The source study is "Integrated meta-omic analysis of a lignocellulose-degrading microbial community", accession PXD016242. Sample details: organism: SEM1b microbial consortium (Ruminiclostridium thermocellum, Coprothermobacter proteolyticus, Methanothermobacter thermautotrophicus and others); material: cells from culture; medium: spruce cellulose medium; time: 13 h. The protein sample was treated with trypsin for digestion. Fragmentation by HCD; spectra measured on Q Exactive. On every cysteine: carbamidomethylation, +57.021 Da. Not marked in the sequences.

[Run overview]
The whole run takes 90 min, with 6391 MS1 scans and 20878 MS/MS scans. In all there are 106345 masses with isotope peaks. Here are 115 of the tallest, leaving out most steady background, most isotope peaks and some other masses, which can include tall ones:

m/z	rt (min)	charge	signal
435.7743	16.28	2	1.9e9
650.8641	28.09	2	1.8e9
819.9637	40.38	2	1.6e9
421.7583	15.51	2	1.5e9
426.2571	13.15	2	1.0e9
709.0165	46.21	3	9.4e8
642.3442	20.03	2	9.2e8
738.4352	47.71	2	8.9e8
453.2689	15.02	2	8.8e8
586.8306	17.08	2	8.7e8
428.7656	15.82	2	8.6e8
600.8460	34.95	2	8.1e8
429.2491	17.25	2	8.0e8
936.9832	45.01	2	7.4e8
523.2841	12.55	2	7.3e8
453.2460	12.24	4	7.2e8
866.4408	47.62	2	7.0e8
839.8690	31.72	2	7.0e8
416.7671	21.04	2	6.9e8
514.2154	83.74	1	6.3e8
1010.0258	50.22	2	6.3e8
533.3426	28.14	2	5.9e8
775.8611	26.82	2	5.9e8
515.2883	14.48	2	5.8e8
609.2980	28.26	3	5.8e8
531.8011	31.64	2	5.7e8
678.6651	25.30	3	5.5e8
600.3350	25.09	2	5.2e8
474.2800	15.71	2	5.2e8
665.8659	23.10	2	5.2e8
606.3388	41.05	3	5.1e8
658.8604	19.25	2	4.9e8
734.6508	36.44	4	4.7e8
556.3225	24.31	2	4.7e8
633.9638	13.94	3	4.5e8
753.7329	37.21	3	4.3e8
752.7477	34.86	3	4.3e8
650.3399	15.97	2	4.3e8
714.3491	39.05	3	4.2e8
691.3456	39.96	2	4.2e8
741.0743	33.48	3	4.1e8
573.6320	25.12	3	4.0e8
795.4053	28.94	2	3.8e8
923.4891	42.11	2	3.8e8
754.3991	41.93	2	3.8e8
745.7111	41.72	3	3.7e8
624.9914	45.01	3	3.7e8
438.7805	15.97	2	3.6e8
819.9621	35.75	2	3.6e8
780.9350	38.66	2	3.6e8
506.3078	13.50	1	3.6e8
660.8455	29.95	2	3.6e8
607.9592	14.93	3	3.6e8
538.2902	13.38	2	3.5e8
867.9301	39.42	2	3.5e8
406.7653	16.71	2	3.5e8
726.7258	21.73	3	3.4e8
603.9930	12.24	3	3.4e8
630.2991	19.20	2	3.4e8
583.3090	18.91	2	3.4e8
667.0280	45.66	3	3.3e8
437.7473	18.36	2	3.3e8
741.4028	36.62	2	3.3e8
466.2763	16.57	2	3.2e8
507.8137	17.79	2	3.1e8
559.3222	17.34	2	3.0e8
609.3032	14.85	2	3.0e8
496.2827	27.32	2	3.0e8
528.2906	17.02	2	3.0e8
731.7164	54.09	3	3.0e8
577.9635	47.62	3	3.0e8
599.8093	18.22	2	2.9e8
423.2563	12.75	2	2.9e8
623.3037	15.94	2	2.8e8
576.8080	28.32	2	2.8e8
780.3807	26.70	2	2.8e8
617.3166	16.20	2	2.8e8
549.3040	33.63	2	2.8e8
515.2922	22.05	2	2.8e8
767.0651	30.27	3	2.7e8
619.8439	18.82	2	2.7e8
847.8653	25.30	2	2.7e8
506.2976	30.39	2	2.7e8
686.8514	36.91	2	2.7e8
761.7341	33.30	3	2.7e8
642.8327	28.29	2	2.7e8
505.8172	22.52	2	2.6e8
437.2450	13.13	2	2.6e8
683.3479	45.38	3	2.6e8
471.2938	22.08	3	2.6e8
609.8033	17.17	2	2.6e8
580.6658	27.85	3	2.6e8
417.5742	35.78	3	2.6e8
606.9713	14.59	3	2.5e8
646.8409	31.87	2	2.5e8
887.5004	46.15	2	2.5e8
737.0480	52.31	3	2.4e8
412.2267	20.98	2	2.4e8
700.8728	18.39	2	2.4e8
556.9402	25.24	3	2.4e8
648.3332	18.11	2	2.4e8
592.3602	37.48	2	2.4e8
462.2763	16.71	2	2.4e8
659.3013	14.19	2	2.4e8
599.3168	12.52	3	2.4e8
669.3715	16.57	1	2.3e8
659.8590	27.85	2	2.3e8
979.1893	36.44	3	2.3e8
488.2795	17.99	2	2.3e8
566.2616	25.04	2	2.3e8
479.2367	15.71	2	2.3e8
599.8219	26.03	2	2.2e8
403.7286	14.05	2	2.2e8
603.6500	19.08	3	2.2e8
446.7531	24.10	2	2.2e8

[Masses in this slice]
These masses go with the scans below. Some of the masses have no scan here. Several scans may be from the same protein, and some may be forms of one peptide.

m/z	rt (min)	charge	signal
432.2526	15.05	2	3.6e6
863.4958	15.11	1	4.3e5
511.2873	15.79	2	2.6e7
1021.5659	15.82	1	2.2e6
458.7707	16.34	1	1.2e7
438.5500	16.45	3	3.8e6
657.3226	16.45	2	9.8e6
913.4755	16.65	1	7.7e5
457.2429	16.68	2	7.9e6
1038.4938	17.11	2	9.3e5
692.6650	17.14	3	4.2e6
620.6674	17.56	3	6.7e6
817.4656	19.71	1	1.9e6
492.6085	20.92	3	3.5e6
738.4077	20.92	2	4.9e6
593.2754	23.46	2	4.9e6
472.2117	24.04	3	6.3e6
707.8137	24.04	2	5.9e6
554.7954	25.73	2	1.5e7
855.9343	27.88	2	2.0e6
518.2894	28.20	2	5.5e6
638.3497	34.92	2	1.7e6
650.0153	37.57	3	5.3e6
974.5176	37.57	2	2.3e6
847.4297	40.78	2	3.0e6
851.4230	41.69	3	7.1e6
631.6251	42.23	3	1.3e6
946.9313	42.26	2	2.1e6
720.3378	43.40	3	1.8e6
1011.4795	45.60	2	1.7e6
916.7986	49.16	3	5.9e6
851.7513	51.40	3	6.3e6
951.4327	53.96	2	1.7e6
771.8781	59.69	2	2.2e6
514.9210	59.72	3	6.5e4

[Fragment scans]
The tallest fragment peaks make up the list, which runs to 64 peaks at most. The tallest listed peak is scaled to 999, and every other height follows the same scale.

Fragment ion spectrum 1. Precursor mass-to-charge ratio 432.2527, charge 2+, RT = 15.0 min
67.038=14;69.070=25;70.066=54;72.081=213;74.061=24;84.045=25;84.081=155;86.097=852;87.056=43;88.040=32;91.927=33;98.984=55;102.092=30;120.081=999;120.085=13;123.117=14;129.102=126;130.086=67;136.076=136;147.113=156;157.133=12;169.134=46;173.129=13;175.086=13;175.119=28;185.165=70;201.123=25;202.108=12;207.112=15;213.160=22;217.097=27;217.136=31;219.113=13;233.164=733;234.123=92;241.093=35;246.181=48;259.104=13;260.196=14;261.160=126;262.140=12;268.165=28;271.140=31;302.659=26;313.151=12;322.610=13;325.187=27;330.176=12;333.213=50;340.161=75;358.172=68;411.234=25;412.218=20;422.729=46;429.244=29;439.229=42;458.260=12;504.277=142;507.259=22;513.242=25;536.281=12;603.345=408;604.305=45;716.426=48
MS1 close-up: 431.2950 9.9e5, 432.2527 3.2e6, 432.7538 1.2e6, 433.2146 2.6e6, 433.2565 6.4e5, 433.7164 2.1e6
Interpreted peaks: 147.113 is y1 | 246.181 is y2 | 333.213 is y3 | 504.277 is y5 | 603.345 is y6 | 716.426 is y7 | 261.160 is b2 | 129.102 is y1-H2O | 130.086 is y1-NH3 | 429.244 is y4-H2O | 233.164 is a2 | 185.165 is int. IV-CO | 213.160 is int. IV | 241.093 is int. GNS-H2O | 259.104 is int. GNS | 271.140 is int. VGN | 358.172 is int. VGNS | 72.081 is imm(V) | 84.081 is imm(K-NH3) | 86.097 is imm(L/I) | 87.056 is imm(N) | 120.081 is imm(F)
Sequence: FIVGNSVK
Probability correct: 90%
Source protein: Dihydrolipoyl dehydrogenase (lpdA, B5Y9P9, Coprothermobacter proteolyticus)

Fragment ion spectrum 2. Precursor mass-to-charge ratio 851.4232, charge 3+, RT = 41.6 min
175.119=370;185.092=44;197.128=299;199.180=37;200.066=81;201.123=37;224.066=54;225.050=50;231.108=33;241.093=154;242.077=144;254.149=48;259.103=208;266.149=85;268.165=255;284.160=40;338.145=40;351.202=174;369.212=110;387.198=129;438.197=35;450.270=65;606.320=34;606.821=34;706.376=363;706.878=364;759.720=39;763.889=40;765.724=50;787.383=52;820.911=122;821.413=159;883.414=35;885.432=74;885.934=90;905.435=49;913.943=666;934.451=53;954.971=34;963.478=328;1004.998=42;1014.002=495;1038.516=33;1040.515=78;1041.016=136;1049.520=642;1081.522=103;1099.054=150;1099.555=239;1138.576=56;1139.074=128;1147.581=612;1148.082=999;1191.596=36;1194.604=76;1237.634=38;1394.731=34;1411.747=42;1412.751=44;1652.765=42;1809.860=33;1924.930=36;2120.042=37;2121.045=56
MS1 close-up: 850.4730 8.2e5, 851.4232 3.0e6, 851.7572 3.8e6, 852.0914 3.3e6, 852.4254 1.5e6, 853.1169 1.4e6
Interpreted peaks: 175.119 is y1 | 387.198 is y3 | 606.320 is y9++ | 1411.747 is y11 | 706.376 is y11++ | 763.889 is y12++ | 820.911 is y13++ | 885.432 is y14++ | 913.943 is y15++ | 963.478 is y16++ | 1014.002 is y17++ | 1049.520 is y18++ | 1099.054 is y19++ | 1147.581 is y20++ | 259.103 is b3 | 787.383 is y6-NH3 | 934.451 is y7-NH3 | 1081.522 is y8-NH3 | 1194.604 is y9-NH3 | 1394.731 is y11-NH3 | 1809.860 is y15-NH3 | 905.435 is y15-NH3++ | 954.971 is y16-NH3++ | 1004.998 is y17-H2O++ | 1040.515 is y18-H2O++ | 1041.016 is y18-NH3++ | 1138.576 is y20-H2O++ | 1139.074 is y20-NH3++ | 241.093 is b3-H2O | 242.077 is b3-NH3 | 338.145 is b4-H2O | 438.197 is b5-NH3 | 231.108 is a3 | 185.092 is int. SP | 197.128 is int. PV | 201.123 is int. TV | 266.149 is int. SPV-H2O | 268.165 is int. PVA | 284.160 is int. SPV | 369.212 is int. PVAT | 606.821 is y9++ iso1 | 706.878 is y11++ iso1 | 821.413 is y13++ iso1 | 885.934 is y14++ iso1 | 1099.555 is y19++ iso1 | 1148.082 is y20++ iso1 | 1412.751 is y11 iso1
Sequence: NGSPVATVGENDSIIFFNFRPDR
Probability correct: 99%
Source protein: 2,3-bisphosphoglycerate-independent phosphoglycerate mutase (gpmI, A3DBQ2, Acetivibrio thermocellus)

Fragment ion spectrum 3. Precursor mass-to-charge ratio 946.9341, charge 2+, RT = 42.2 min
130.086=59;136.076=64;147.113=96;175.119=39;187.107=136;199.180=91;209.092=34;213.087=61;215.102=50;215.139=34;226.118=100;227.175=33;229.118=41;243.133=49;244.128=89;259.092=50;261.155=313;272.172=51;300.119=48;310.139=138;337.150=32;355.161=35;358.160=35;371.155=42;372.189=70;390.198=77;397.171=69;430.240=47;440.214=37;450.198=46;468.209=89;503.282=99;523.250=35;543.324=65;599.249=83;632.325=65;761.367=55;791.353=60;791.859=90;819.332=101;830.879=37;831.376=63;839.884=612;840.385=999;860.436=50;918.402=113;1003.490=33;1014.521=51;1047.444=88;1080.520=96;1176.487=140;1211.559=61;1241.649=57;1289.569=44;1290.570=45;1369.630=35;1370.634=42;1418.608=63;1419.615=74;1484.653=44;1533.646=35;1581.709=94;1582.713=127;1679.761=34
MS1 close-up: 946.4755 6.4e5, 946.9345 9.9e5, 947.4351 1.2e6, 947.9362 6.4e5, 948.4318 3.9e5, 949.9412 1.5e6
Interpreted peaks: 147.113 is y1 | 261.155 is y2 | 390.198 is y3 | 503.282 is y4 | 632.325 is y5 | 761.367 is y6 | 860.436 is y7 | 1080.520 is y9 | 1211.559 is y10 | 1369.630 is y12 | 1484.653 is y13 | 1581.709 is y14 | 791.353 is y14++ | 839.884 is y15++ | 215.102 is b2 | 130.086 is y1-NH3 | 244.128 is y2-NH3 | 372.189 is y3-H2O | 830.879 is y15-H2O++ | 831.376 is y15-NH3++ | 187.107 is a2 | 300.119 is int. PDS | 310.139 is int. PPD | 358.160 is int. VEE | 371.155 is int. PDSA | 397.171 is int. PPDS | 468.209 is int. PPDSA | 599.249 is int. PPDSAM | 136.076 is imm(Y) | 791.859 is y14++ iso1 | 840.385 is y15++ iso1 | 1370.634 is y12 iso1 | 1582.713 is y14 iso1
Sequence: DVPPDSAMGYVEELENK
Probability correct: 99%
Source protein: 2,3-bisphosphoglycerate-independent phosphoglycerate mutase (gpmI, A3DBQ2, Acetivibrio thermocellus)

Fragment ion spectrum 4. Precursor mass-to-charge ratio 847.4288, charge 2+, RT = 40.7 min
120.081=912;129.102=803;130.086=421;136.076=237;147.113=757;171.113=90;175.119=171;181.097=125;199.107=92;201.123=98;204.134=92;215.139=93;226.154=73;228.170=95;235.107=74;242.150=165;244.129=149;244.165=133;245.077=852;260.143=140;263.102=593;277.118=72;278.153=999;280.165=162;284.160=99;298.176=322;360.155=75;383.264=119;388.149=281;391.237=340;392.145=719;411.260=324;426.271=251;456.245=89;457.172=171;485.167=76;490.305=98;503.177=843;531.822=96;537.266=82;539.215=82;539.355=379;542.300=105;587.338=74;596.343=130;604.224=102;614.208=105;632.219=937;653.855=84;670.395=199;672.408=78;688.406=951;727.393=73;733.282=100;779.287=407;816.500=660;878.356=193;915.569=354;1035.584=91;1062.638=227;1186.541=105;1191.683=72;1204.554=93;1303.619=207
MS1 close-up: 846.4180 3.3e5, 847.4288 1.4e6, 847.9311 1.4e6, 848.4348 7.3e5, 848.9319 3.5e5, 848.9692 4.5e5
Interpreted peaks: 147.113 is y1 | 278.153 is y2 | 391.237 is y3 | 490.305 is y4 | 688.406 is y6 | 816.500 is y7 | 915.569 is y8 | 1062.638 is y9 | 531.822 is y9++ | 1191.683 is y10 | 596.343 is y10++ | 653.855 is y11++ | 727.393 is y12++ | 388.149 is b3 | 503.177 is b4 | 632.219 is b5 | 779.287 is b6 | 878.356 is b7 | 1204.554 is b10 | 1303.619 is b11 | 129.102 is y1-H2O | 130.086 is y1-NH3 | 260.143 is y2-H2O | 670.395 is y6-H2O | 587.338 is y10-H2O++ | 485.167 is b4-H2O | 614.208 is b5-H2O | 1186.541 is b10-H2O | 360.155 is a3 | 604.224 is a5 | 171.113 is int. PT-CO | 181.097 is int. PT-H2O | 199.107 is int. PT | 201.123 is int. TV | 226.154 is int. KP | 228.170 is int. VK | 235.107 is int. FD-CO | 245.077 is int. DE | 263.102 is int. FD | 277.118 is int. EF | 280.165 is int. PTV-H2O | 298.176 is int. PTV | 392.145 is int. EFD | 411.260 is int. PTVI | 426.271 is int. VKPT | 539.215 is int. FDEF | 542.300 is int. PTVIM | 120.081 is imm(F)
Sequence: (pyro)-QEFDEFVKPTVIMK
Probability correct: 99%
Source protein: 2,3-bisphosphoglycerate-independent phosphoglycerate mutase (gpmI, A3DBQ2, Acetivibrio thermocellus)

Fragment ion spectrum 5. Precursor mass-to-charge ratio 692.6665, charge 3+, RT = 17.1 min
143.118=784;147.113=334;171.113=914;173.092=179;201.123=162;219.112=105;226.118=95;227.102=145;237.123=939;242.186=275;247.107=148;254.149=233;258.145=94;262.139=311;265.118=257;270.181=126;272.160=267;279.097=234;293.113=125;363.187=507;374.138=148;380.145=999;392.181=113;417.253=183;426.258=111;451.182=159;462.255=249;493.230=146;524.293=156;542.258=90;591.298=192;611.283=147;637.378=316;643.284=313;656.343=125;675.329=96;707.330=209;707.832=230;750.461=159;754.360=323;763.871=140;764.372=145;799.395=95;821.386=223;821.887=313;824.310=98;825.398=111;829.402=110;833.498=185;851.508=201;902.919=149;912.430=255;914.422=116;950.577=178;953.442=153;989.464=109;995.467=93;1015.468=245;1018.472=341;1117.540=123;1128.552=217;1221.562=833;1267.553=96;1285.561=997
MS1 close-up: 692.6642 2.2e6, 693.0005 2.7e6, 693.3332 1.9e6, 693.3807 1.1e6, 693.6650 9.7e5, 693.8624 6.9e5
Interpreted peaks: 147.113 is y1 | 262.139 is y2 | 363.187 is y3 | 462.255 is y4 | 591.298 is y5 | 754.360 is y6 | 825.398 is y7 | 912.430 is y8 | 1285.561 is y11 | 643.284 is y11++ | 707.330 is y12++ | 763.871 is y13++ | 821.386 is y14++ | 902.919 is y15++ | 953.442 is y16++ | 171.113 is b2 | 272.160 is b3 | 173.092 is y3-H2O++ | 995.467 is y9-CH4SO | 1221.562 is y11-CH4SO | 1267.553 is y11-H2O | 611.283 is y11-CH4SO++ | 675.329 is y12-CH4SO++ | 254.149 is b3-H2O | 143.118 is a2 | 201.123 is int. VT | 227.102 is int. PE | 237.123 is int. TY-CO | 242.186 is int. LK | 247.107 is int. TY-H2O | 265.118 is int. TY | 279.097 is int. YD | 293.113 is int. YE | 374.138 is int. PEM(ox) | 380.145 is int. TYD | 392.181 is int. YDL | 451.182 is int. ATYD | 493.230 is int. TYDL | 707.832 is y12++ iso1 | 764.372 is y13++ iso1 | 821.887 is y14++ iso1
Sequence: VATYDLKPEM(ox)SAYEVTDK
Probability correct: 99%
Source protein: 2,3-bisphosphoglycerate-independent phosphoglycerate mutase (gpmI, A3DBQ2, Acetivibrio thermocellus)

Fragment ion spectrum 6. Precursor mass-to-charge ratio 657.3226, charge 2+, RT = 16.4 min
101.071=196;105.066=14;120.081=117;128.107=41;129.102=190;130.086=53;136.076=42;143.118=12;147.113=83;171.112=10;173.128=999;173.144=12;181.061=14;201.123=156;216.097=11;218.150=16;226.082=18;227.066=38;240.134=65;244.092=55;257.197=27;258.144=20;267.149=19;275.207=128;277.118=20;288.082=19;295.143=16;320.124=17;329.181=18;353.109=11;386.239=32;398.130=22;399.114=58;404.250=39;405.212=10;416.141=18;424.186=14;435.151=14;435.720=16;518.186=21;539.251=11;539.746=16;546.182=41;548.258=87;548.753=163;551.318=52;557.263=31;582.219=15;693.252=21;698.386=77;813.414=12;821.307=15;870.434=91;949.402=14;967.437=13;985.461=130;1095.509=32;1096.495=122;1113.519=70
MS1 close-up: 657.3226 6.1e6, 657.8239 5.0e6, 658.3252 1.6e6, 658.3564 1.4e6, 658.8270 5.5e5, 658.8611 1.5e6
Interpreted peaks: 147.113 is y1 | 275.207 is y2 | 404.250 is y3 | 551.318 is y4 | 698.386 is y5 | 813.414 is y6 | 870.434 is y7 | 435.720 is y7++ | 985.461 is y8 | 1113.519 is y9 | 557.263 is y9++ | 201.123 is b2 | 329.181 is b3 | 129.102 is y1-H2O | 130.086 is y1-NH3 | 257.197 is y2-H2O | 386.239 is y3-H2O | 1095.509 is y9-H2O | 1096.495 is y9-NH3 | 548.258 is y9-H2O++ | 548.753 is y9-NH3++ | 173.128 is a2 | 216.097 is int. QD-CO | 240.134 is int. EK-H2O | 244.092 is int. QD | 258.144 is int. EK | 267.149 is int. FF-CO | 277.118 is int. FE | 288.082 is int. DGD | 295.143 is int. FF | 320.124 is int. GDF | 405.212 is int. FEK | 416.141 is int. QDGD | 424.186 is int. FFE | 435.151 is int. DGDF | 101.071 is imm(Q) | 120.081 is imm(F)
Sequence: SIQDGDFFEKK
Probability correct: 99%
Source protein: 2,3-bisphosphoglycerate-independent phosphoglycerate mutase (gpmI, A3DBQ2, Acetivibrio thermocellus)

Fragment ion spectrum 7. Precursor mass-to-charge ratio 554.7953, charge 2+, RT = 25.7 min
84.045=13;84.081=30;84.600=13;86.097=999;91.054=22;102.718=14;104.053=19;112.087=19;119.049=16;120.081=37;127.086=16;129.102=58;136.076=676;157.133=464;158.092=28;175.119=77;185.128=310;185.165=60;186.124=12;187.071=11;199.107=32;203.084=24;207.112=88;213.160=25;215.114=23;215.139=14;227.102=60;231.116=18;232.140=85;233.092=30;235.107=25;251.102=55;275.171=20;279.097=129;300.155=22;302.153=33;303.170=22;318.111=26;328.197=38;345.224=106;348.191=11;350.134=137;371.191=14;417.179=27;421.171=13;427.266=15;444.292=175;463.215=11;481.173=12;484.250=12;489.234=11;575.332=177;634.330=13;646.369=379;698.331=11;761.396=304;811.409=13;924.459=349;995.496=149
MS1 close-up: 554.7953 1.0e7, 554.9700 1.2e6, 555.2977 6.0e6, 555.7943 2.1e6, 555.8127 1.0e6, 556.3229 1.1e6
Interpreted peaks: 175.119 is y1 | 232.140 is y2 | 345.224 is y3 | 444.292 is y4 | 575.332 is y5 | 646.369 is y6 | 761.396 is y7 | 924.459 is y8 | 995.496 is y9 | 185.128 is b2 | 348.191 is b3 | 463.215 is b4 | 158.092 is y1-NH3 | 215.114 is y2-NH3 | 328.197 is y3-NH3 | 427.266 is y4-NH3 | 157.133 is a2 | 185.165 is int. VL-CO | 187.071 is int. DA | 203.084 is int. AM | 207.112 is int. AY-CO | 213.160 is int. VL | 231.116 is int. MV | 235.107 is int. AY | 251.102 is int. YD-CO | 279.097 is int. YD | 302.153 is int. AMV | 318.111 is int. DAM | 350.134 is int. AYD | 417.179 is int. DAMV | 421.171 is int. AYDA | 481.173 is int. YDAM | 86.097 is imm(L/I) | 104.053 is imm(M) | 112.087 is imm(R-NH3) | 136.076 is imm(Y)
Sequence: LAYDAMVLGR
Probability correct: 99%
Source protein: 2,3-bisphosphoglycerate-independent phosphoglycerate mutase (gpmI, A3DBQ2, Acetivibrio thermocellus)

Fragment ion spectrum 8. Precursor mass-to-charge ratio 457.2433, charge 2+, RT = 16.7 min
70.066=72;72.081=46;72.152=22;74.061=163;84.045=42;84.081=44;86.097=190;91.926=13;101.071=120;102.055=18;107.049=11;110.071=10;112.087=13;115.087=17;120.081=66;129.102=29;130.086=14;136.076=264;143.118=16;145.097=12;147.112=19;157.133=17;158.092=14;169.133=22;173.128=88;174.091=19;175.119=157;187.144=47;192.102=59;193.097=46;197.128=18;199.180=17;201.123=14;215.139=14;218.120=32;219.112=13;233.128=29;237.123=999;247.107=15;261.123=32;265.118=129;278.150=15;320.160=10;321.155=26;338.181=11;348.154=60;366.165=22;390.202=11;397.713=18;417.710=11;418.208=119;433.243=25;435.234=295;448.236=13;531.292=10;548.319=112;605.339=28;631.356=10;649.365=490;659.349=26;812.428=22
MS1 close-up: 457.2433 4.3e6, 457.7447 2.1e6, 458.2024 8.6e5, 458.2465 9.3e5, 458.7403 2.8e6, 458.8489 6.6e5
Interpreted peaks: 175.119 is y1 | 338.181 is y2 | 435.234 is y3 | 548.319 is y4 | 649.365 is y5 | 812.428 is y6 | 265.118 is b2 | 366.165 is b3 | 158.092 is y1-NH3 | 321.155 is y2-NH3 | 418.208 is y3-NH3 | 531.292 is y4-NH3 | 631.356 is y5-H2O | 397.713 is y6-H2O++ | 247.107 is b2-H2O | 348.154 is b3-H2O | 74.061 is a1 | 237.123 is a2 | 448.236 is p-H2O++ | 187.144 is int. TL-CO | 197.128 is int. TL-H2O | 215.139 is int. TL | 233.128 is int. PY-CO | 261.123 is int. PY | 70.066 is imm(P) | 86.097 is imm(L/I) | 112.087 is imm(R-NH3) | 136.076 is imm(Y)
Sequence: TYTLPYR
Probability correct: 99%
Source protein: Dihydrolipoyl dehydrogenase (lpdA, B5Y9P9, Coprothermobacter proteolyticus)

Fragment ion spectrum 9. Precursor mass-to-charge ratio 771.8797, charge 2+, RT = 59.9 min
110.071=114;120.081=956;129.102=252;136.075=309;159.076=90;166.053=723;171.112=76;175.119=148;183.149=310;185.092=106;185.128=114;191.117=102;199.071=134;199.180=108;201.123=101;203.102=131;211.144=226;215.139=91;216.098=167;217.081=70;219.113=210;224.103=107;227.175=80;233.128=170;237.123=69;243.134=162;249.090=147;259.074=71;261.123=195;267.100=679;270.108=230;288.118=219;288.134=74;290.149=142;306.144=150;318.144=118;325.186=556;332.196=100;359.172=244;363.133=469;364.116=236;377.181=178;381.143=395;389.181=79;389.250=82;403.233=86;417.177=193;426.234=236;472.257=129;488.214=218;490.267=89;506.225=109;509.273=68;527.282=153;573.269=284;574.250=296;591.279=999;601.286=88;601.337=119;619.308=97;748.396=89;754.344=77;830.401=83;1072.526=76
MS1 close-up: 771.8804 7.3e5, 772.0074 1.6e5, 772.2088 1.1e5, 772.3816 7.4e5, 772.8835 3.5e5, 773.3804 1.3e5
Interpreted peaks: 166.053 is y1 | 267.100 is y2 | 381.143 is y3 | 591.279 is y5 | 754.344 is y6 | 217.081 is b2 | 288.118 is b3 | 506.225 is b5 | 619.308 is b6 | 203.102 is y2-CH4SO | 249.090 is y2-H2O | 363.133 is y3-H2O | 364.116 is y3-NH3 | 527.282 is y5-CH4SO | 573.269 is y5-H2O | 574.250 is y5-NH3 | 199.071 is b2-H2O | 270.108 is b3-H2O | 417.177 is b4-H2O | 488.214 is b5-H2O | 159.076 is int. SA | 171.112 is int. LG | 183.149 is int. PI-CO | 185.128 is int. AL | 191.117 is int. AF-CO | 199.180 is int. LL-CO | 211.144 is int. PI | 216.098 is int. NT | 219.113 is int. AF | 227.175 is int. LL | 233.128 is int. YP-CO | 261.123 is int. YP | 288.134 is int. SAF-H2O | 290.149 is int. AFA | 306.144 is int. SAF | 318.144 is int. GYP | 325.186 is int. PIN | 332.196 is int. FAL | 377.181 is int. SAFA | 403.233 is int. AFAL | 426.234 is int. PINT | 120.081 is imm(F) | 136.075 is imm(Y)
Sequence: ESAFALLGYPINTM(ox)
Probability correct: 99%
Source protein: Dihydrolipoyl dehydrogenase (lpdA, B5Y9P9, Coprothermobacter proteolyticus)

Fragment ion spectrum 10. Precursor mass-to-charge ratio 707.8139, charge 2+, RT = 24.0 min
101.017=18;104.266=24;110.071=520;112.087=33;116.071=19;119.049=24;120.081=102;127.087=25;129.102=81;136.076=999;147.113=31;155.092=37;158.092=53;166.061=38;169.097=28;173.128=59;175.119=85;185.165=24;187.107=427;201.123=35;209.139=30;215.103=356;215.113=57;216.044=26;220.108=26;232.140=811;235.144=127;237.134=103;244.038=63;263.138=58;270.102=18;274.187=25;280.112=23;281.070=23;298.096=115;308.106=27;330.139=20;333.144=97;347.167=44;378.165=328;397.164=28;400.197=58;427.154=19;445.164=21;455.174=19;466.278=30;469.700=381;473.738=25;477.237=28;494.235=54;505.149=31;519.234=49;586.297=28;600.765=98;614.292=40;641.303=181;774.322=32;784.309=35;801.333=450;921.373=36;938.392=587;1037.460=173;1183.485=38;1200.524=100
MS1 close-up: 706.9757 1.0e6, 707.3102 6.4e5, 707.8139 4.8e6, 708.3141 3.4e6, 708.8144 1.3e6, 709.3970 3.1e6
Interpreted peaks: 175.119 is y1 | 232.140 is y2 | 347.167 is y3 | 494.235 is y4 | 641.303 is y5 | 801.333 is y6 | 938.392 is y7 | 469.700 is y7++ | 1037.460 is y8 | 519.234 is y8++ | 1200.524 is y9 | 600.765 is y9++ | 215.103 is b2 | 378.165 is b3 | 477.237 is b4 | 614.292 is b5 | 774.322 is b6 | 1183.485 is b9 | 158.092 is y1-NH3 | 215.113 is y2-NH3 | 330.139 is y3-NH3 | 784.309 is y6-NH3 | 921.373 is y7-NH3 | 187.107 is a2 | 586.297 is a5 | 209.139 is int. VH-CO | 235.144 is int. VY-CO | 237.134 is int. VH | 263.138 is int. VY | 270.102 is int. HC-CO | 280.112 is int. CF-CO | 298.096 is int. HC | 308.106 is int. CF | 397.164 is int. VHC | 400.197 is int. YVH | 445.164 is int. HCF | 455.174 is int. CFF | 110.071 is imm(H) | 112.087 is imm(R-NH3) | 120.081 is imm(F) | 136.076 is imm(Y)
Sequence: DVYVHCFFDGR
Probability correct: 99%
Source protein: 2,3-bisphosphoglycerate-independent phosphoglycerate mutase (gpmI, A3DBQ2, Acetivibrio thermocellus)

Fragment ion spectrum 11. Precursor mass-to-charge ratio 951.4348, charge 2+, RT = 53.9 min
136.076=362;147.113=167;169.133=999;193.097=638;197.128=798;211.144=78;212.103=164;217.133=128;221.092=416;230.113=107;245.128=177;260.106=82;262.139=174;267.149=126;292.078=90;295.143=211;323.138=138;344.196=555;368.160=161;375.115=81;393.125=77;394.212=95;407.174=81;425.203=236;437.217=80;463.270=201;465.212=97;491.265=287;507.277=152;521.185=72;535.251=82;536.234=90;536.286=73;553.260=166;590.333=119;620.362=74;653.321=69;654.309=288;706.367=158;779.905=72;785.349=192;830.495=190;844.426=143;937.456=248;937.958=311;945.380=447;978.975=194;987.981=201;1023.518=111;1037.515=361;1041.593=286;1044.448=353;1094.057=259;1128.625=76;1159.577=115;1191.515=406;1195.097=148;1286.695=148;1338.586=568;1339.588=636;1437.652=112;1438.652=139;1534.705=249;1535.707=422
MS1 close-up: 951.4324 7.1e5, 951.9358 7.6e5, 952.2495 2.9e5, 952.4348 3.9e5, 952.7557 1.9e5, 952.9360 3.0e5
Interpreted peaks: 147.113 is y1 | 262.139 is y2 | 425.203 is y3 | 553.260 is y4 | 654.309 is y5 | 785.349 is y6 | 945.380 is y7 | 1044.448 is y8 | 1191.515 is y9 | 1338.586 is y10 | 1437.652 is y11 | 1534.705 is y12 | 221.092 is b2 | 368.160 is b3 | 465.212 is b4 | 535.251 is y4-H2O | 536.234 is y4-NH3 | 193.097 is a2 | 437.217 is a4 | 344.196 is int. FPV | 375.115 is int. CMT-H2O | 393.125 is int. CMT | 394.212 is int. VFF | 407.174 is int. FVC | 491.265 is int. FPVF | 521.185 is int. CMTQ | 590.333 is int. PVFFV | 136.076 is imm(Y) | 1339.588 is y10 iso1 | 1438.652 is y11 iso1 | 1535.707 is y12 iso1
Sequence: GYFPVFFVCMTQYDK
Probability correct: 99%
Source protein: 2,3-bisphosphoglycerate-independent phosphoglycerate mutase (gpmI, A3DBQ2, Acetivibrio thermocellus)

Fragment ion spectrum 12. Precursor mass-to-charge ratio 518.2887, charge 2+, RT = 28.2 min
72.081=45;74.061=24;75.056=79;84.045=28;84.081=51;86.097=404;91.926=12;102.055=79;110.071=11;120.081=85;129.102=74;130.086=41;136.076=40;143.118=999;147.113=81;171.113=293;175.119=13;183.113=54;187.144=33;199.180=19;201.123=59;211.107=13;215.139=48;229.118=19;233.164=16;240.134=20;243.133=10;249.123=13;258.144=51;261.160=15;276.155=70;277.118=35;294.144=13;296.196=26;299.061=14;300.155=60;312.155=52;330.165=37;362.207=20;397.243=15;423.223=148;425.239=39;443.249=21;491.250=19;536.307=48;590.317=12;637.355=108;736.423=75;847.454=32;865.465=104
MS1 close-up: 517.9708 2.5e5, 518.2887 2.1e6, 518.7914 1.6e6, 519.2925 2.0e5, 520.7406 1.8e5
Interpreted peaks: -
Sequence: unknown

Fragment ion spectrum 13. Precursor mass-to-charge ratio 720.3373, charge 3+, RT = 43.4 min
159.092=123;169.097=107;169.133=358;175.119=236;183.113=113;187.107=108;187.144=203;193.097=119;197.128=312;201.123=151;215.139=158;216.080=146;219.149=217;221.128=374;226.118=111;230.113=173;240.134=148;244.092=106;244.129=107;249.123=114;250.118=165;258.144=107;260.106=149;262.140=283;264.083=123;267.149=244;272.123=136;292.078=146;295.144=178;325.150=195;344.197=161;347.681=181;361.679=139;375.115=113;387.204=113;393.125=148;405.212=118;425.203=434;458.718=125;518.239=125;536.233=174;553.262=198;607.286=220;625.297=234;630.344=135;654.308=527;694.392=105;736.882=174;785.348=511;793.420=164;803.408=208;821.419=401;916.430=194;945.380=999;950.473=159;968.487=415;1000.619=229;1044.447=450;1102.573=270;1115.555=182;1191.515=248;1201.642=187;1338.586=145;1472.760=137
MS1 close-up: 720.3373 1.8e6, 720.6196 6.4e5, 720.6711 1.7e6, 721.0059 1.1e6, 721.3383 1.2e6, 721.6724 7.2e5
Against scan 11, the neutral mass is about 257.14 Da heavier. Shared peaks include scan 11's y3, y4, y5, y6, y7, y8, y9 and y10. Shifted by that mass: scan 11's b3 to 625.297 (b5 here).
Interpreted peaks: 262.140 is y2 | 425.203 is y3 | 553.262 is y4 | 654.308 is y5 | 785.348 is y6 | 945.380 is y7 | 1044.447 is y8 | 1191.515 is y9 | 1338.586 is y10 | 258.144 is b2 | 625.297 is b5 | 361.679 is b6++ | 821.419 is b7 | 968.487 is b8 | 1115.555 is b9 | 244.129 is y2-H2O | 536.233 is y4-NH3 | 240.134 is b2-H2O | 607.286 is b5-H2O | 803.408 is b7-H2O | 950.473 is b8-H2O | 793.420 is a7 | 169.133 is int. PV-CO | 197.128 is int. PV | 230.113 is int. TQ | 260.106 is int. VC | 264.083 is int. CM-CO | 267.149 is int. FF-CO | 292.078 is int. CM | 295.144 is int. FF | 344.197 is int. FPV | 375.115 is int. CMT-H2O | 393.125 is int. CMT
Sequence: EKGYFPVFFVCMTQYDK
Probability correct: 99%
Source protein: 2,3-bisphosphoglycerate-independent phosphoglycerate mutase (gpmI, A3DBQ2, Acetivibrio thermocellus)

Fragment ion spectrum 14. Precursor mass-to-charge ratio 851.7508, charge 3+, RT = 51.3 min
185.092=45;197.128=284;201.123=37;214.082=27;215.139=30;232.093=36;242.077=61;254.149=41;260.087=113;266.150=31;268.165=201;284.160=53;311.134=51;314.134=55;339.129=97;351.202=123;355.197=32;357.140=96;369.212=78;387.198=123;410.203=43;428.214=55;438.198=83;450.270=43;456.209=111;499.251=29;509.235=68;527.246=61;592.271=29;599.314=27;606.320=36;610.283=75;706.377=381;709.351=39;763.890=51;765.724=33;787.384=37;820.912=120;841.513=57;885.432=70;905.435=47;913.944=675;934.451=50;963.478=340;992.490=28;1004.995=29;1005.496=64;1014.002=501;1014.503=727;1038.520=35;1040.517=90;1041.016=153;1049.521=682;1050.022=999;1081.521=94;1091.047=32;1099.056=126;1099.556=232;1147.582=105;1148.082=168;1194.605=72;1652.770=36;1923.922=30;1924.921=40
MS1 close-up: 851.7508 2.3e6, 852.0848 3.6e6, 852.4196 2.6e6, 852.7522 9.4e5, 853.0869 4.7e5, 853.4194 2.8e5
Compared with scan 2, the neutral mass is about 0.98 Da heavier. The peaks in common include scan 2's y13++, y14++, y15++, y16++, y17++, y18++, y19++ and y20++. Shifted by that mass: scan 2's b3 to 260.087.
Interpreted peaks: 387.198 is y3 | 606.320 is y9++ | 706.377 is y11++ | 763.890 is y12++ | 820.912 is y13++ | 885.432 is y14++ | 913.944 is y15++ | 963.478 is y16++ | 1014.002 is y17++ | 1049.521 is y18++ | 1099.056 is y19++ | 1147.582 is y20++ | 260.087 is b3 | 357.140 is b4 | 456.209 is b5 | 527.246 is b6 | 787.384 is y6-NH3 | 934.451 is y7-NH3 | 1081.521 is y8-NH3 | 1194.605 is y9-NH3 | 905.435 is y15-NH3++ | 1004.995 is y17-H2O++ | 1005.496 is y17-NH3++ | 1040.517 is y18-H2O++ | 1041.016 is y18-NH3++ | 242.077 is b3-H2O | 339.129 is b4-H2O | 438.198 is b5-H2O | 509.235 is b6-H2O | 610.283 is b7-H2O | 709.351 is b8-H2O | 232.093 is a3 | 428.214 is a5 | 499.251 is a6 | 185.092 is int. SP | 197.128 is int. PV | 201.123 is int. TV | 266.150 is int. SPV-H2O | 268.165 is int. PVA | 284.160 is int. SPV | 355.197 is int. SPVA | 369.212 is int. PVAT | 1014.503 is y17++ iso1 | 1050.022 is y18++ iso1 | 1099.556 is y19++ iso1 | 1148.082 is y20++ iso1
Sequence: N(deam)GSPVATVGENDSIIFFNFRPDR
Probability correct: 99%
Source protein: 2,3-bisphosphoglycerate-independent phosphoglycerate mutase (gpmI, A3DBQ2, Acetivibrio thermocellus)

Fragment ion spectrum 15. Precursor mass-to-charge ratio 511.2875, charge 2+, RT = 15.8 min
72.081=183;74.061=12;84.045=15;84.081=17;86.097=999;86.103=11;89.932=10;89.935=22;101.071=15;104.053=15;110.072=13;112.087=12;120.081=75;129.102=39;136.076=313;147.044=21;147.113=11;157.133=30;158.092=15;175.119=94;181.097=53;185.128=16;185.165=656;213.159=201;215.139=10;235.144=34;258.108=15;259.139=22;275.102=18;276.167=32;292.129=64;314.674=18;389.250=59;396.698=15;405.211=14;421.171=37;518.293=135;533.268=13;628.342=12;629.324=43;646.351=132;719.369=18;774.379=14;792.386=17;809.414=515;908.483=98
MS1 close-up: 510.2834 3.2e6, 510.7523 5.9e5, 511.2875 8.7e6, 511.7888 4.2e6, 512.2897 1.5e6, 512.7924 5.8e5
Interpreted peaks: 175.119 is y1 | 276.167 is y2 | 389.250 is y3 | 518.293 is y4 | 646.351 is y5 | 809.414 is y6 | 405.211 is y6++ | 908.483 is y7 | 213.159 is b2 | 158.092 is y1-NH3 | 259.139 is y2-NH3 | 628.342 is y5-H2O | 629.324 is y5-NH3 | 314.674 is y5-H2O++ | 792.386 is y6-NH3 | 396.698 is y6-NH3++ | 185.165 is a2 | 215.139 is int. LT | 258.108 is int. QE | 292.129 is int. YQ | 421.171 is int. YQE | 72.081 is imm(V) | 74.061 is imm(T) | 84.045 is imm(E-H2O) | 86.097 is imm(L/I) | 101.071 is imm(Q) | 112.087 is imm(R-NH3) | 136.076 is imm(Y)
Sequence: IVYQELTR
Probability correct: 99%
Source protein: 2,3-bisphosphoglycerate-independent phosphoglycerate mutase (gpmI, A3DBQ2, Acetivibrio thermocellus)

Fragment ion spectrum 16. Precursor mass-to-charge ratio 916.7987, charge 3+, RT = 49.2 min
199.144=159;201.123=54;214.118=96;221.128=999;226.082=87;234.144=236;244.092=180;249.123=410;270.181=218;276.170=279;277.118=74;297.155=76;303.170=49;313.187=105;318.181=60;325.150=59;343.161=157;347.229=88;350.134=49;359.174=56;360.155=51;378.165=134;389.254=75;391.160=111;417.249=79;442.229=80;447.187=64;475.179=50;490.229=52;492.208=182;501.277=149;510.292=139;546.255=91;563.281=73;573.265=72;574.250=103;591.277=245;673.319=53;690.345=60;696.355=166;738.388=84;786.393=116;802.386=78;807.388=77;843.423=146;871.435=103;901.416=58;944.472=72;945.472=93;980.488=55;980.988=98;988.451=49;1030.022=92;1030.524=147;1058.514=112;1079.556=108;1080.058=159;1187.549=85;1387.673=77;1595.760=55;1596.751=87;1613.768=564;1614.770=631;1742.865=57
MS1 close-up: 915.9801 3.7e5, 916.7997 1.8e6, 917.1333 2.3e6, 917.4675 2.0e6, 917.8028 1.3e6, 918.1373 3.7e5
Interpreted peaks: 234.144 is y2 | 347.229 is y3 | 510.292 is y4 | 696.355 is y6 | 843.423 is y7 | 944.472 is y8 | 1058.514 is y9 | 1187.549 is y10 | 1387.673 is y12 | 1613.768 is y14 | 807.388 is y14++ | 871.435 is y15++ | 980.488 is y17++ | 1030.022 is y18++ | 1079.556 is y19++ | 249.123 is b2 | 378.165 is b3 | 492.208 is b4 | 591.277 is b5 | 690.345 is b6 | 1595.760 is y14-H2O | 1596.751 is y14-NH3 | 360.155 is b3-H2O | 475.179 is b4-NH3 | 573.265 is b5-H2O | 574.250 is b5-NH3 | 673.319 is b6-NH3 | 221.128 is a2 | 563.281 is a5 | 199.144 is int. VV | 201.123 is int. SL | 214.118 is int. NV | 226.082 is int. EN-H2O | 244.092 is int. EN | 270.181 is int. VVA | 276.170 is int. FK | 277.118 is int. FE | 313.187 is int. NVV | 318.181 is int. VAF | 325.150 is int. ENV-H2O | 343.161 is int. ENV | 350.134 is int. GEY | 391.160 is int. FEN | 417.249 is int. VVAF | 442.229 is int. ENVV | 490.229 is int. FENV | 980.988 is y17++ iso1 | 1030.524 is y18++ iso1 | 1080.058 is y19++ iso1 | 1614.770 is y14 iso1
Sequence: TFENVVVAFKPESLENTFGEYISK
Probability correct: 99%
Source protein: 2,3-bisphosphoglycerate-independent phosphoglycerate mutase (gpmI, A3DBQ2, Acetivibrio thermocellus)

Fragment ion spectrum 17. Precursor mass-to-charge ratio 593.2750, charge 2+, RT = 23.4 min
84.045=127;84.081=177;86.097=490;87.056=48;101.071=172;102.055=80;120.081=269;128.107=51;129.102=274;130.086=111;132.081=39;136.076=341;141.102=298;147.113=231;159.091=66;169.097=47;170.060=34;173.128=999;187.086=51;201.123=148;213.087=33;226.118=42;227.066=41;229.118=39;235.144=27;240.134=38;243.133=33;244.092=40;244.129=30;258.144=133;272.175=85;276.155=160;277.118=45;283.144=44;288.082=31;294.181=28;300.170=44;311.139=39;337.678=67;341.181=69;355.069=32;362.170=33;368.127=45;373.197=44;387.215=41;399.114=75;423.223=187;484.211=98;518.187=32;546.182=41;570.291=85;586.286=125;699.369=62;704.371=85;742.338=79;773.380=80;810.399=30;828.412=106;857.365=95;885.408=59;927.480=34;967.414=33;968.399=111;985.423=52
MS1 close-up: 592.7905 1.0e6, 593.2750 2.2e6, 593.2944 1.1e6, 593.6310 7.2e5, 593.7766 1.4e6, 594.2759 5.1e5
Compared with scan 6, this peptide measures about 128.10 Da lighter. The peaks in common include that scan's b2 and y1. Moved by the same mass: that scan's y3 to 276.155 (y2 here), y4 to 423.223 (y3 here), y5 to 570.291 (y4 here), y7 to 742.338 (y6 here), y8 to 857.365 (y7 here).
Interpreted peaks: 147.113 is y1 | 276.155 is y2 | 423.223 is y3 | 570.291 is y4 | 742.338 is y6 | 857.365 is y7 | 985.423 is y8 | 201.123 is b2 | 129.102 is y1-H2O | 130.086 is y1-NH3 | 258.144 is y2-H2O | 967.414 is y8-H2O | 968.399 is y8-NH3 | 173.128 is a2 | 244.092 is int. QD | 277.118 is int. FE | 288.082 is int. DGD | 84.045 is imm(E-H2O) | 84.081 is imm(K-NH3) | 86.097 is imm(L/I) | 101.071 is imm(Q) | 102.055 is imm(E) | 120.081 is imm(F)
Sequence: SIQDGDFFEK
Probability correct: 99%
Source protein: 2,3-bisphosphoglycerate-independent phosphoglycerate mutase (gpmI, A3DBQ2, Acetivibrio thermocellus)

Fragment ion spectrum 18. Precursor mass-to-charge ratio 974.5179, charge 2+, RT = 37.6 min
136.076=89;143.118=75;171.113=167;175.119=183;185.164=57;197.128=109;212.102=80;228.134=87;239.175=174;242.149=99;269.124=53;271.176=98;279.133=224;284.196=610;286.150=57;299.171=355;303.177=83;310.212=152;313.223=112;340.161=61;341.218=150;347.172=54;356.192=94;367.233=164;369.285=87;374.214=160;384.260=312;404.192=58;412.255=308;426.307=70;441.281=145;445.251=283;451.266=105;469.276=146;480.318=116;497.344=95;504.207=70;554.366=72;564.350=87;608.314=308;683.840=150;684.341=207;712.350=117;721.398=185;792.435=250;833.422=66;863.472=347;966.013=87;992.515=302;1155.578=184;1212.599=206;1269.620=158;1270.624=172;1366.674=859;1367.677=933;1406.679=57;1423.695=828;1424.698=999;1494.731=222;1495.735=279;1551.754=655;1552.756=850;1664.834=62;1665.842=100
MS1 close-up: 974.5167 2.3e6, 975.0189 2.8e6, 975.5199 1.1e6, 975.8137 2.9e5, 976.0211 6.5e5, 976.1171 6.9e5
Interpreted peaks: 175.119 is y1 | 303.177 is y2 | 374.214 is y3 | 445.251 is y4 | 608.314 is y5 | 721.398 is y6 | 792.435 is y7 | 863.472 is y8 | 992.515 is y9 | 1155.578 is y10 | 1212.599 is y11 | 1269.620 is y12 | 1366.674 is y13 | 683.840 is y13++ | 1423.695 is y14 | 712.350 is y14++ | 1494.731 is y15 | 1551.754 is y16 | 1664.834 is y17 | 171.113 is b2 | 284.196 is b3 | 286.150 is y2-NH3 | 1406.679 is y14-NH3 | 564.350 is b7-H2O | 143.118 is a2 | 212.102 is int. GPG | 242.149 is int. IGA | 269.124 is int. GPGG | 299.171 is int. IGAG | 341.218 is int. GIIG | 504.207 is int. PGGYE | 136.076 is imm(Y) | 684.341 is y13++ iso1 | 1270.624 is y12 iso1 | 1367.677 is y13 iso1 | 1424.698 is y14 iso1 | 1495.735 is y15 iso1 | 1552.756 is y16 iso1 | 1665.842 is y17 iso1
Sequence: LGIIGAGPGGYEAALYAAQR
Probability correct: 99%
Source protein: Dihydrolipoyl dehydrogenase (lpdA, B5Y9P9, Coprothermobacter proteolyticus)

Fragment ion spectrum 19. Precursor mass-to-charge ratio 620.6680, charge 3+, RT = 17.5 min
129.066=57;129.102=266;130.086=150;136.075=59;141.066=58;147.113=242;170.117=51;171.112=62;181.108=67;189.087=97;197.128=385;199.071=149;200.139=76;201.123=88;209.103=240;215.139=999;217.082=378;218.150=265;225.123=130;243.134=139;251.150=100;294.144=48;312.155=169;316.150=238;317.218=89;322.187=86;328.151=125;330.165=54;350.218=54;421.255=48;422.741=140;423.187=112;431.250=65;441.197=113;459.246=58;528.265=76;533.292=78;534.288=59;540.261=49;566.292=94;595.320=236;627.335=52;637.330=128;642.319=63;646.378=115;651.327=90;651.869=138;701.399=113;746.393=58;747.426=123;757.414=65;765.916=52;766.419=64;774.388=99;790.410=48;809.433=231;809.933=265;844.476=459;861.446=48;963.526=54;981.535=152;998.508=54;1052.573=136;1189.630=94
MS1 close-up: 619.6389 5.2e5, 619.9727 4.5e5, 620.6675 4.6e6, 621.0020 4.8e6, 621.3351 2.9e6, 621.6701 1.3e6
Interpreted peaks: 147.113 is y1 | 218.150 is y2 | 317.218 is y3 | 533.292 is y5 | 646.378 is y6 | 747.426 is y7 | 844.476 is y8 | 422.741 is y8++ | 981.535 is y9 | 1052.573 is y10 | 1189.630 is y11 | 595.320 is y11++ | 701.399 is y13++ | 765.916 is y14++ | 809.433 is y15++ | 243.134 is b2 | 330.165 is b3 | 129.102 is y1-H2O | 130.086 is y1-NH3 | 200.139 is y2-H2O | 201.123 is y2-NH3 | 963.526 is y9-H2O | 225.123 is b2-H2O | 312.155 is b3-H2O | 441.197 is b4-H2O | 540.261 is b5-H2O | 790.410 is b7-H2O | 861.446 is b8-H2O | 998.508 is b9-H2O | 215.139 is a2 | 171.112 is int. VA | 181.108 is int. HA-CO | 189.087 is int. SE-CO | 199.071 is int. SE-H2O | 209.103 is int. HA | 217.082 is int. SE | 251.150 is int. IH | 316.150 is int. SEV | 322.187 is int. IHA | 350.218 is int. VIH | 421.255 is int. VIHA | 459.246 is int. IHAH | 528.265 is int. PTLSE | 627.335 is int. PTLSEV | 766.419 is y14++ iso1 | 809.933 is y15++ iso1
Sequence: ELSEVIHAHPTLSEVAK
Probability correct: 99%
Source protein: Dihydrolipoyl dehydrogenase (lpdA, B5Y9P9, Coprothermobacter proteolyticus)

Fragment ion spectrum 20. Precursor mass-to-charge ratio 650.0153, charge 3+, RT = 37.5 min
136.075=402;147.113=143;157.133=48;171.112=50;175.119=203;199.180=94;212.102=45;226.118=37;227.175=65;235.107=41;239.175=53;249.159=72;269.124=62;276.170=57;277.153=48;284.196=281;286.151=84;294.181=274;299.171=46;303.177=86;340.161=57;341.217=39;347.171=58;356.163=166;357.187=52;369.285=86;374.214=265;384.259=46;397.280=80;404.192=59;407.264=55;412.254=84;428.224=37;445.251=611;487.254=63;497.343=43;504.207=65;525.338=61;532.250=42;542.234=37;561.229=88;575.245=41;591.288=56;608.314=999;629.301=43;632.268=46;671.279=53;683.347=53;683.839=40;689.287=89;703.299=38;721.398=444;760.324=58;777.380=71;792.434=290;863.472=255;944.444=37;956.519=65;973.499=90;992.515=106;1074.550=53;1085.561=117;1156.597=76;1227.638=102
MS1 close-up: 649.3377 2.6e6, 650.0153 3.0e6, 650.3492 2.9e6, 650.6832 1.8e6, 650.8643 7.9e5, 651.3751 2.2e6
The same neutral mass as scan 18, at another charge and at about the same time. Recurring here: that scan's y3, y4, y5, y6, y7, y8, y9 and y13++.
Interpreted peaks: 175.119 is y1 | 303.177 is y2 | 374.214 is y3 | 445.251 is y4 | 608.314 is y5 | 721.398 is y6 | 792.434 is y7 | 863.472 is y8 | 992.515 is y9 | 683.839 is y13++ | 171.112 is b2 | 284.196 is b3 | 397.280 is b4 | 525.338 is b6 | 956.519 is b11 | 1085.561 is b12 | 1156.597 is b13 | 1227.638 is b14 | 286.151 is y2-NH3 | 357.187 is y3-NH3 | 428.224 is y4-NH3 | 591.288 is y5-NH3 | 369.285 is a4 | 497.343 is a6 | 199.180 is int. II-CO | 212.102 is int. GPG | 226.118 is int. AGP | 227.175 is int. II | 235.107 is int. YA | 249.159 is int. LY-CO | 269.124 is int. GPGG | 277.153 is int. LY | 299.171 is int. IGAG | 341.217 is int. GIIG | 504.207 is int. PGGYE | 575.245 is int. PGGYEA | 136.075 is imm(Y)
Sequence: LGIIGAGPGGYEAALYAAQR
Probability correct: 99%
Source protein: Dihydrolipoyl dehydrogenase (lpdA, B5Y9P9, Coprothermobacter proteolyticus)

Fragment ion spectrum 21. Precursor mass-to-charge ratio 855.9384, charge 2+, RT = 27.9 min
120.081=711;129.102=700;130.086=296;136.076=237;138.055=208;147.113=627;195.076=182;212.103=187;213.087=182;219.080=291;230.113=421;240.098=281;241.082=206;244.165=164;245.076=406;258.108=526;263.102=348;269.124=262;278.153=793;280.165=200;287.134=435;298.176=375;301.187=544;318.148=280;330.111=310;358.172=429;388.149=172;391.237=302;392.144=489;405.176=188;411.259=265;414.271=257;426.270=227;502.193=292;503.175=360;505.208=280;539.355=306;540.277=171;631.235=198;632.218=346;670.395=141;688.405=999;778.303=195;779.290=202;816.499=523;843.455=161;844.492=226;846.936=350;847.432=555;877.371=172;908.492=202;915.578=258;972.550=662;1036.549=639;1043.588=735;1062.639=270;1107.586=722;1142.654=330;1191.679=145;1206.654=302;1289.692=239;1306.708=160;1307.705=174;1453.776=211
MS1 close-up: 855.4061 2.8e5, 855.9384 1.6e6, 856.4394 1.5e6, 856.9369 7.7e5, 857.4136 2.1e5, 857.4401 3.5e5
Compared with scan 4, this peptide measures about 17.02 Da heavier. Recurring here: that scan's y1, y2, y3, y6, y7, y9 and y10. Moved by the same mass: scan 4's b3 to 405.176.
Interpreted peaks: 147.113 is y1 | 278.153 is y2 | 391.237 is y3 | 688.405 is y6 | 816.499 is y7 | 1062.639 is y9 | 1191.679 is y10 | 1306.708 is y11 | 1453.776 is y12 | 258.108 is b2 | 405.176 is b3 | 129.102 is y1-H2O | 130.086 is y1-NH3 | 670.395 is y6-H2O | 240.098 is b2-H2O | 241.082 is b2-NH3 | 388.149 is b3-NH3 | 502.193 is b4-H2O | 503.175 is b4-NH3 | 631.235 is b5-H2O | 632.218 is b5-NH3 | 778.303 is b6-H2O | 779.290 is b6-NH3 | 877.371 is b7-H2O | 230.113 is a2 | 846.936 is p-H2O++ | 847.432 is p-NH3++ | 245.076 is int. DE | 263.102 is int. FD | 280.165 is int. PTV-H2O | 298.176 is int. PTV | 392.144 is int. EFD | 411.259 is int. PTVI | 426.270 is int. VKPT | 120.081 is imm(F) | 1307.705 is y11 iso1
Sequence: QEFDEFVKPTVIMK
Probability correct: 99%
Source protein: 2,3-bisphosphoglycerate-independent phosphoglycerate mutase (gpmI, A3DBQ2, Acetivibrio thermocellus)

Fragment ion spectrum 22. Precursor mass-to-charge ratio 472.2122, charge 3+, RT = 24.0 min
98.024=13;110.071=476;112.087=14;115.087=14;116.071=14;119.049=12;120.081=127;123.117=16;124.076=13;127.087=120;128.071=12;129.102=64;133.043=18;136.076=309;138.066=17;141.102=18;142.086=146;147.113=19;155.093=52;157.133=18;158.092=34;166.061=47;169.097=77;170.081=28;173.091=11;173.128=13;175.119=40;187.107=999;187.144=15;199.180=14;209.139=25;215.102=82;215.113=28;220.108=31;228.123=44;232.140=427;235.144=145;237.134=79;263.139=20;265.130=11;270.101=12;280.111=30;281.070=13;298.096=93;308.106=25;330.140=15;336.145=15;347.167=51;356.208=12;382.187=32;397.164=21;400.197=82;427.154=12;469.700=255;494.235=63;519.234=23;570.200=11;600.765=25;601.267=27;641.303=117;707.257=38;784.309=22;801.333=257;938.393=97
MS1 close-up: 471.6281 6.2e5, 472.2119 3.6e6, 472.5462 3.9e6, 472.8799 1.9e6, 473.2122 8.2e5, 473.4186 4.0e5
The same neutral mass as scan 10, at another charge and at about the same time. Shared peaks include scan 10's y3, y4, y5, y6, y7, y7++, y8++ and y9++.
Interpreted peaks: 175.119 is y1 | 232.140 is y2 | 347.167 is y3 | 494.235 is y4 | 641.303 is y5 | 801.333 is y6 | 938.393 is y7 | 469.700 is y7++ | 519.234 is y8++ | 600.765 is y9++ | 215.102 is b2 | 158.092 is y1-NH3 | 215.113 is y2-NH3 | 330.140 is y3-NH3 | 784.309 is y6-NH3 | 187.107 is a2 | 209.139 is int. VH-CO | 235.144 is int. VY-CO | 237.134 is int. VH | 263.139 is int. VY | 270.101 is int. HC-CO | 280.111 is int. CF-CO | 298.096 is int. HC | 308.106 is int. CF | 397.164 is int. VHC | 400.197 is int. YVH | 570.200 is int. CFFD | 110.071 is imm(H) | 112.087 is imm(R-NH3) | 120.081 is imm(F) | 133.043 is imm(C(cam)) | 136.076 is imm(Y) | 601.267 is y9++ iso1
Sequence: DVYVHCFFDGR
Probability correct: 99%
Source protein: 2,3-bisphosphoglycerate-independent phosphoglycerate mutase (gpmI, A3DBQ2, Acetivibrio thermocellus)

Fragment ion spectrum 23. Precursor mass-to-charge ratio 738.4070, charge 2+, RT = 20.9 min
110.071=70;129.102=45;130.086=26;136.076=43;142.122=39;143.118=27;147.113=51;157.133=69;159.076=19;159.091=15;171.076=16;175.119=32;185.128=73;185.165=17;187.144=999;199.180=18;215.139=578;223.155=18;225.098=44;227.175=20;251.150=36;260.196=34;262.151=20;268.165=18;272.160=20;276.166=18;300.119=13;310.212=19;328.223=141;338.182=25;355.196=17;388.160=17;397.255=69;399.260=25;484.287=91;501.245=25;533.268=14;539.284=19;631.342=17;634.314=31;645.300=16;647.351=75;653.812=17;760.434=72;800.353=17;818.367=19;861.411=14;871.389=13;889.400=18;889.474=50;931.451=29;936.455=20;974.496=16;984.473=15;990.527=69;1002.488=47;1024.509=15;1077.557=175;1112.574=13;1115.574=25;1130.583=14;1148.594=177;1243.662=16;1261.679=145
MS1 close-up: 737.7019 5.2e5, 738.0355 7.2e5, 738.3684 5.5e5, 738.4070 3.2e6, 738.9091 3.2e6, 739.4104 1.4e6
Interpreted peaks: 147.113 is y1 | 260.196 is y2 | 397.255 is y3 | 484.287 is y4 | 647.351 is y5 | 760.434 is y6 | 889.474 is y7 | 990.527 is y8 | 1077.557 is y9 | 539.284 is y9++ | 1148.594 is y10 | 1261.679 is y11 | 631.342 is y11++ | 215.139 is b2 | 328.223 is b3 | 399.260 is b4 | 129.102 is y1-H2O | 130.086 is y1-NH3 | 1130.583 is y10-H2O | 1243.662 is y11-H2O | 310.212 is b3-H2O | 187.144 is a2 | 157.133 is int. LA-CO | 159.076 is int. AS | 185.128 is int. LA | 199.180 is int. IL-CO | 223.155 is int. HI-CO | 225.098 is int. SH | 227.175 is int. IL | 251.150 is int. HI | 272.160 is int. LAS | 338.182 is int. SHI | 388.160 is int. YSH | 501.245 is int. LYSH | 110.071 is imm(H) | 136.076 is imm(Y)
Sequence: TILASTELYSHIK
Probability correct: 99%
Source protein: Dihydrolipoyl dehydrogenase (lpdA, B5Y9P9, Coprothermobacter proteolyticus)

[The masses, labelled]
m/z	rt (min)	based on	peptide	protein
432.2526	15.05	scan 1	FIVGNSVK	lpdA
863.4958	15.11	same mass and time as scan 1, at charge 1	FIVGNSVK	lpdA
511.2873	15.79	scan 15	IVYQELTR	gpmI
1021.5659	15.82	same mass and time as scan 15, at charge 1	IVYQELTR	gpmI
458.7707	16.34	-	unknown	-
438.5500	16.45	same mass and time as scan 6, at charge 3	SIQDGDFFEKK	gpmI
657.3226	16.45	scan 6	SIQDGDFFEKK	gpmI
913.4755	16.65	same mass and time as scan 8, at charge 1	TYTLPYR	lpdA
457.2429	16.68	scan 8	TYTLPYR	lpdA
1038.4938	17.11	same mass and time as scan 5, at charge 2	VATYDLKPEM(ox)SAYEVTDK	gpmI
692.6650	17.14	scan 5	VATYDLKPEM(ox)SAYEVTDK	gpmI
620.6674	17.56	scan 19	ELSEVIHAHPTLSEVAK	lpdA
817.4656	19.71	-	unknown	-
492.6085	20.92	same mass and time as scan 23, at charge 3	TILASTELYSHIK	lpdA
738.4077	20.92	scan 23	TILASTELYSHIK	lpdA
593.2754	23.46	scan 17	SIQDGDFFEK	gpmI
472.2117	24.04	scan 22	DVYVHCFFDGR	gpmI
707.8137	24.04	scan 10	DVYVHCFFDGR	gpmI
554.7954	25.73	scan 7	LAYDAMVLGR	gpmI
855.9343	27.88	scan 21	QEFDEFVKPTVIMK	gpmI
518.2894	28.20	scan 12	unknown	-
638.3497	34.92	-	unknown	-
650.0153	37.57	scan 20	LGIIGAGPGGYEAALYAAQR	lpdA
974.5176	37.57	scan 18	LGIIGAGPGGYEAALYAAQR	lpdA
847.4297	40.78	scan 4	(pyro)-QEFDEFVKPTVIMK	gpmI
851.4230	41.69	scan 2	NGSPVATVGENDSIIFFNFRPDR	gpmI
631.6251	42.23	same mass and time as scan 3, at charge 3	DVPPDSAMGYVEELENK	gpmI
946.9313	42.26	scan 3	DVPPDSAMGYVEELENK	gpmI
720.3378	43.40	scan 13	EKGYFPVFFVCMTQYDK	gpmI
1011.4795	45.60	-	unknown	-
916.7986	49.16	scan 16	TFENVVVAFKPESLENTFGEYISK	gpmI
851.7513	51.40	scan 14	N(deam)GSPVATVGENDSIIFFNFRPDR	gpmI
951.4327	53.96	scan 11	GYFPVFFVCMTQYDK	gpmI
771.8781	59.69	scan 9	ESAFALLGYPINTM(ox)	lpdA
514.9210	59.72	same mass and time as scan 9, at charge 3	ESAFALLGYPINTM(ox)	lpdA

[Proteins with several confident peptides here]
- Scans 1, 8, 9, 18, 19, 20 and 23: 6 peptides of Dihydrolipoyl dehydrogenase (lpdA, B5Y9P9, Coprothermobacter proteolyticus). These scans cover residues 3-22, 48-60, 222-229, 363-369 and 424-454 of its 454 residues.
- Scans 2, 3, 4, 5, 6, 7, 10, 11, 13, 14, 15, 16, 17, 21 and 22: 12 peptides of 2,3-bisphosphoglycerate-independent phosphoglycerate mutase (gpmI, A3DBQ2, Acetivibrio thermocellus). These scans cover residues 74-81, 85-95, 143-170, 200-209, 227-263, 282-322 and 364-381 of its 511 residues.